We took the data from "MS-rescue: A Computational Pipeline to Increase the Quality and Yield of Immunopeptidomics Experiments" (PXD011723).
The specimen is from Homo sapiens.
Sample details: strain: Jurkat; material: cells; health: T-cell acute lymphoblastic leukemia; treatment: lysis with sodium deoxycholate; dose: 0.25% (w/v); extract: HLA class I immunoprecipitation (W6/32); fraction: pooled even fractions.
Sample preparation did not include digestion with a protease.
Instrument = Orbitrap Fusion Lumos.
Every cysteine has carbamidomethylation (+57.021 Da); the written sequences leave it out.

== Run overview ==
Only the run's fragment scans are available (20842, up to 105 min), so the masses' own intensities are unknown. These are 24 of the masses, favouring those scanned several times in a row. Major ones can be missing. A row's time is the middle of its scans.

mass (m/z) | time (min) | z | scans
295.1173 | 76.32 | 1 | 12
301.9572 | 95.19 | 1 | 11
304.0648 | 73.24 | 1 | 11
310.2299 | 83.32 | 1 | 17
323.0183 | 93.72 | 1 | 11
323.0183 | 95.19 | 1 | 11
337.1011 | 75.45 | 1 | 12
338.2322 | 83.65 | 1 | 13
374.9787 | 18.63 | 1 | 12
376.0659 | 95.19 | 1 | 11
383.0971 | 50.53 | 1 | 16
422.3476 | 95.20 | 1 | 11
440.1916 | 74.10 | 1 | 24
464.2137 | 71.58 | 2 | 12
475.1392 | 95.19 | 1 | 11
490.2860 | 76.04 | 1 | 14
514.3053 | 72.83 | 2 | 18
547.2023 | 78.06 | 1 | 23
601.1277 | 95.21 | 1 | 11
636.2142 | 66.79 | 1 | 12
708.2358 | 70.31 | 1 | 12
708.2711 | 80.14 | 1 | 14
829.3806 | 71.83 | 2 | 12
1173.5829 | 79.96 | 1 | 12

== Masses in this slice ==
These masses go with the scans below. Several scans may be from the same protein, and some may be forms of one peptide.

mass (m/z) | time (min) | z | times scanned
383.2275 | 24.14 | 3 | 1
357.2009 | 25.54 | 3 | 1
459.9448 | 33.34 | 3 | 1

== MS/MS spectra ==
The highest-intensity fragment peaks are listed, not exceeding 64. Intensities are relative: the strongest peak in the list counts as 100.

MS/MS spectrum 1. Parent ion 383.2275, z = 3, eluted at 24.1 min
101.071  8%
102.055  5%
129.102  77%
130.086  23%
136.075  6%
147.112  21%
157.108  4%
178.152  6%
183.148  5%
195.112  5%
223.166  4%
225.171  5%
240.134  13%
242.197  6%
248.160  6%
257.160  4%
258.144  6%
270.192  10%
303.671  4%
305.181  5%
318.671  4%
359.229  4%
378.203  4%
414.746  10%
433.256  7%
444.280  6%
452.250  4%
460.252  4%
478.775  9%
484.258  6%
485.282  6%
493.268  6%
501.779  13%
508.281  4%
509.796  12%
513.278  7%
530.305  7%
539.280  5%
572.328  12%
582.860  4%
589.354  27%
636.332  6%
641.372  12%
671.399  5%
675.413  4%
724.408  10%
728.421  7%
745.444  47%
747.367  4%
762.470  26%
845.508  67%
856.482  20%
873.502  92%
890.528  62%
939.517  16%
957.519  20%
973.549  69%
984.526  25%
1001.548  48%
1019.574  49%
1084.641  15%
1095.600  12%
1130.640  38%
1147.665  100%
Interpreted peaks: y1 147.11; y4 460.25; b2 270.19; b3 433.26; b4 589.35; b6 745.44; b7 873.50; y1-18 129.10; y1-17 130.09; y2-18 257.16; y2-17 258.14; b4-17 572.33; b5-17 671.40; b6-17 728.42; b7-17 856.48; b8-17 984.53; a2 242.20; a7 845.51; precursor 1147.67; imm. Q 101.07; imm. Y 136.08
Candidates, best first: {"RIYRVGQQK": "99%"}

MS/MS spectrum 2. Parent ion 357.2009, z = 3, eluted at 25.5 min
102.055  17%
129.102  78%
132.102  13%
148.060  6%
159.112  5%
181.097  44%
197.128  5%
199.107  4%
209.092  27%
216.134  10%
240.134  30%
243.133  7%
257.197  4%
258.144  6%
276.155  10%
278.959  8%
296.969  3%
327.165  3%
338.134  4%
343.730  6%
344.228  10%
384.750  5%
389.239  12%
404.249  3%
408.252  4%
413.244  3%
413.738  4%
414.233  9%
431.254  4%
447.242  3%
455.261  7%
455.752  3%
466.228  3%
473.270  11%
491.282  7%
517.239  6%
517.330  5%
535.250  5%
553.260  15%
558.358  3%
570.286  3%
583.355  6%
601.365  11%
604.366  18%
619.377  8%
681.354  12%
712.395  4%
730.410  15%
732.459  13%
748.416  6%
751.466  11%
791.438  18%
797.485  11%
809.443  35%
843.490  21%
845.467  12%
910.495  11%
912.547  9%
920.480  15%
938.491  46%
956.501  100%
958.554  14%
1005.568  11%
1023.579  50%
Interpreted peaks: y1 132.10; y3 389.24; y4 517.33; y5 604.37; y6 732.46; y7^2 431.25; y8 958.55; b2 209.09; b3 338.13; b4 466.23; b5 553.26; b6 681.35; b7 809.44; b8 938.49; y2-18 243.13; y7-18 843.49; b5-18 535.25; b7-18 791.44; b8-18 920.48; a2 181.10; a8 910.50; int. KSK 344.23; int. EKSK 473.27; imm. E 102.06
Candidates, best first: {"(-17.03)-QPEKSKKEL": "99%"}

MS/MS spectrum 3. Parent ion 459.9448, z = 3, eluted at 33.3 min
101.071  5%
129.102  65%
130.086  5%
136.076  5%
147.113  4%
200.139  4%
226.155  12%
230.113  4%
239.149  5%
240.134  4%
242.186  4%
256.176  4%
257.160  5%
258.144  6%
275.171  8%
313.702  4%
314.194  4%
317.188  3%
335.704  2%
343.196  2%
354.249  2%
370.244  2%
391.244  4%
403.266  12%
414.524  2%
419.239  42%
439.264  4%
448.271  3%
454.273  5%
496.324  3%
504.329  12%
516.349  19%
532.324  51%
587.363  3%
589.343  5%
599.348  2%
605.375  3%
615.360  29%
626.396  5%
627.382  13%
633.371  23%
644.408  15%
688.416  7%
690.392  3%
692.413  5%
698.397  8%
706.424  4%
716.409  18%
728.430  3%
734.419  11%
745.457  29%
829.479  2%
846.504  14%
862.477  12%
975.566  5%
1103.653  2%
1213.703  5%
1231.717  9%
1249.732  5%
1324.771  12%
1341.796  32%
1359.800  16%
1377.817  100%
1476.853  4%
Interpreted peaks: y1 147.11; y2 275.17; y3 403.27; y4 516.35; y5 644.41; y6 745.46; y7 846.50; b2 256.18; b3 419.24; b4 532.32; b5 633.37; b5^2 317.19; b6 734.42; b7 862.48; b8 975.57; b9 1103.65; b10 1231.72; y1-18 129.10; y1-17 130.09; y2-18 257.16; y2-17 258.14; y5-17 627.38; y5-17^2 314.19; y6-17 728.43; y7-17 829.48; b2-17 239.15; b5-18 615.36; b6-18 716.41; b10-18 1213.70; a3 391.24; a4 504.33; a5 605.38; a6 706.42; precursor-17^3 454.27; precursor 1377.82; int. TQ 230.11; int. LK 242.19; int. TQL 343.20; int. QLK 370.24; imm. Q 101.07; imm. Y 136.08
Candidates, best first: {"RVYLTTQLKQK": "99%"}

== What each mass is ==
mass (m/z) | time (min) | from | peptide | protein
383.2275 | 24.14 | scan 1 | RIYRVGQQK | TTF2
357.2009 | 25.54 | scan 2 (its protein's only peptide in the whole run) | (-17.03)-QPEKSKKEL | NOL9 (rests on one peptide)
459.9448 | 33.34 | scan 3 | RVYLTTQLKQK | TTF2

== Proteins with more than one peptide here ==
- Scans 1 and 3: 2 peptides of Transcription termination factor 2 (TTF2, Q9UNY4). These scans cover residues 414-424 and 1101-1109 of its 1162 residues.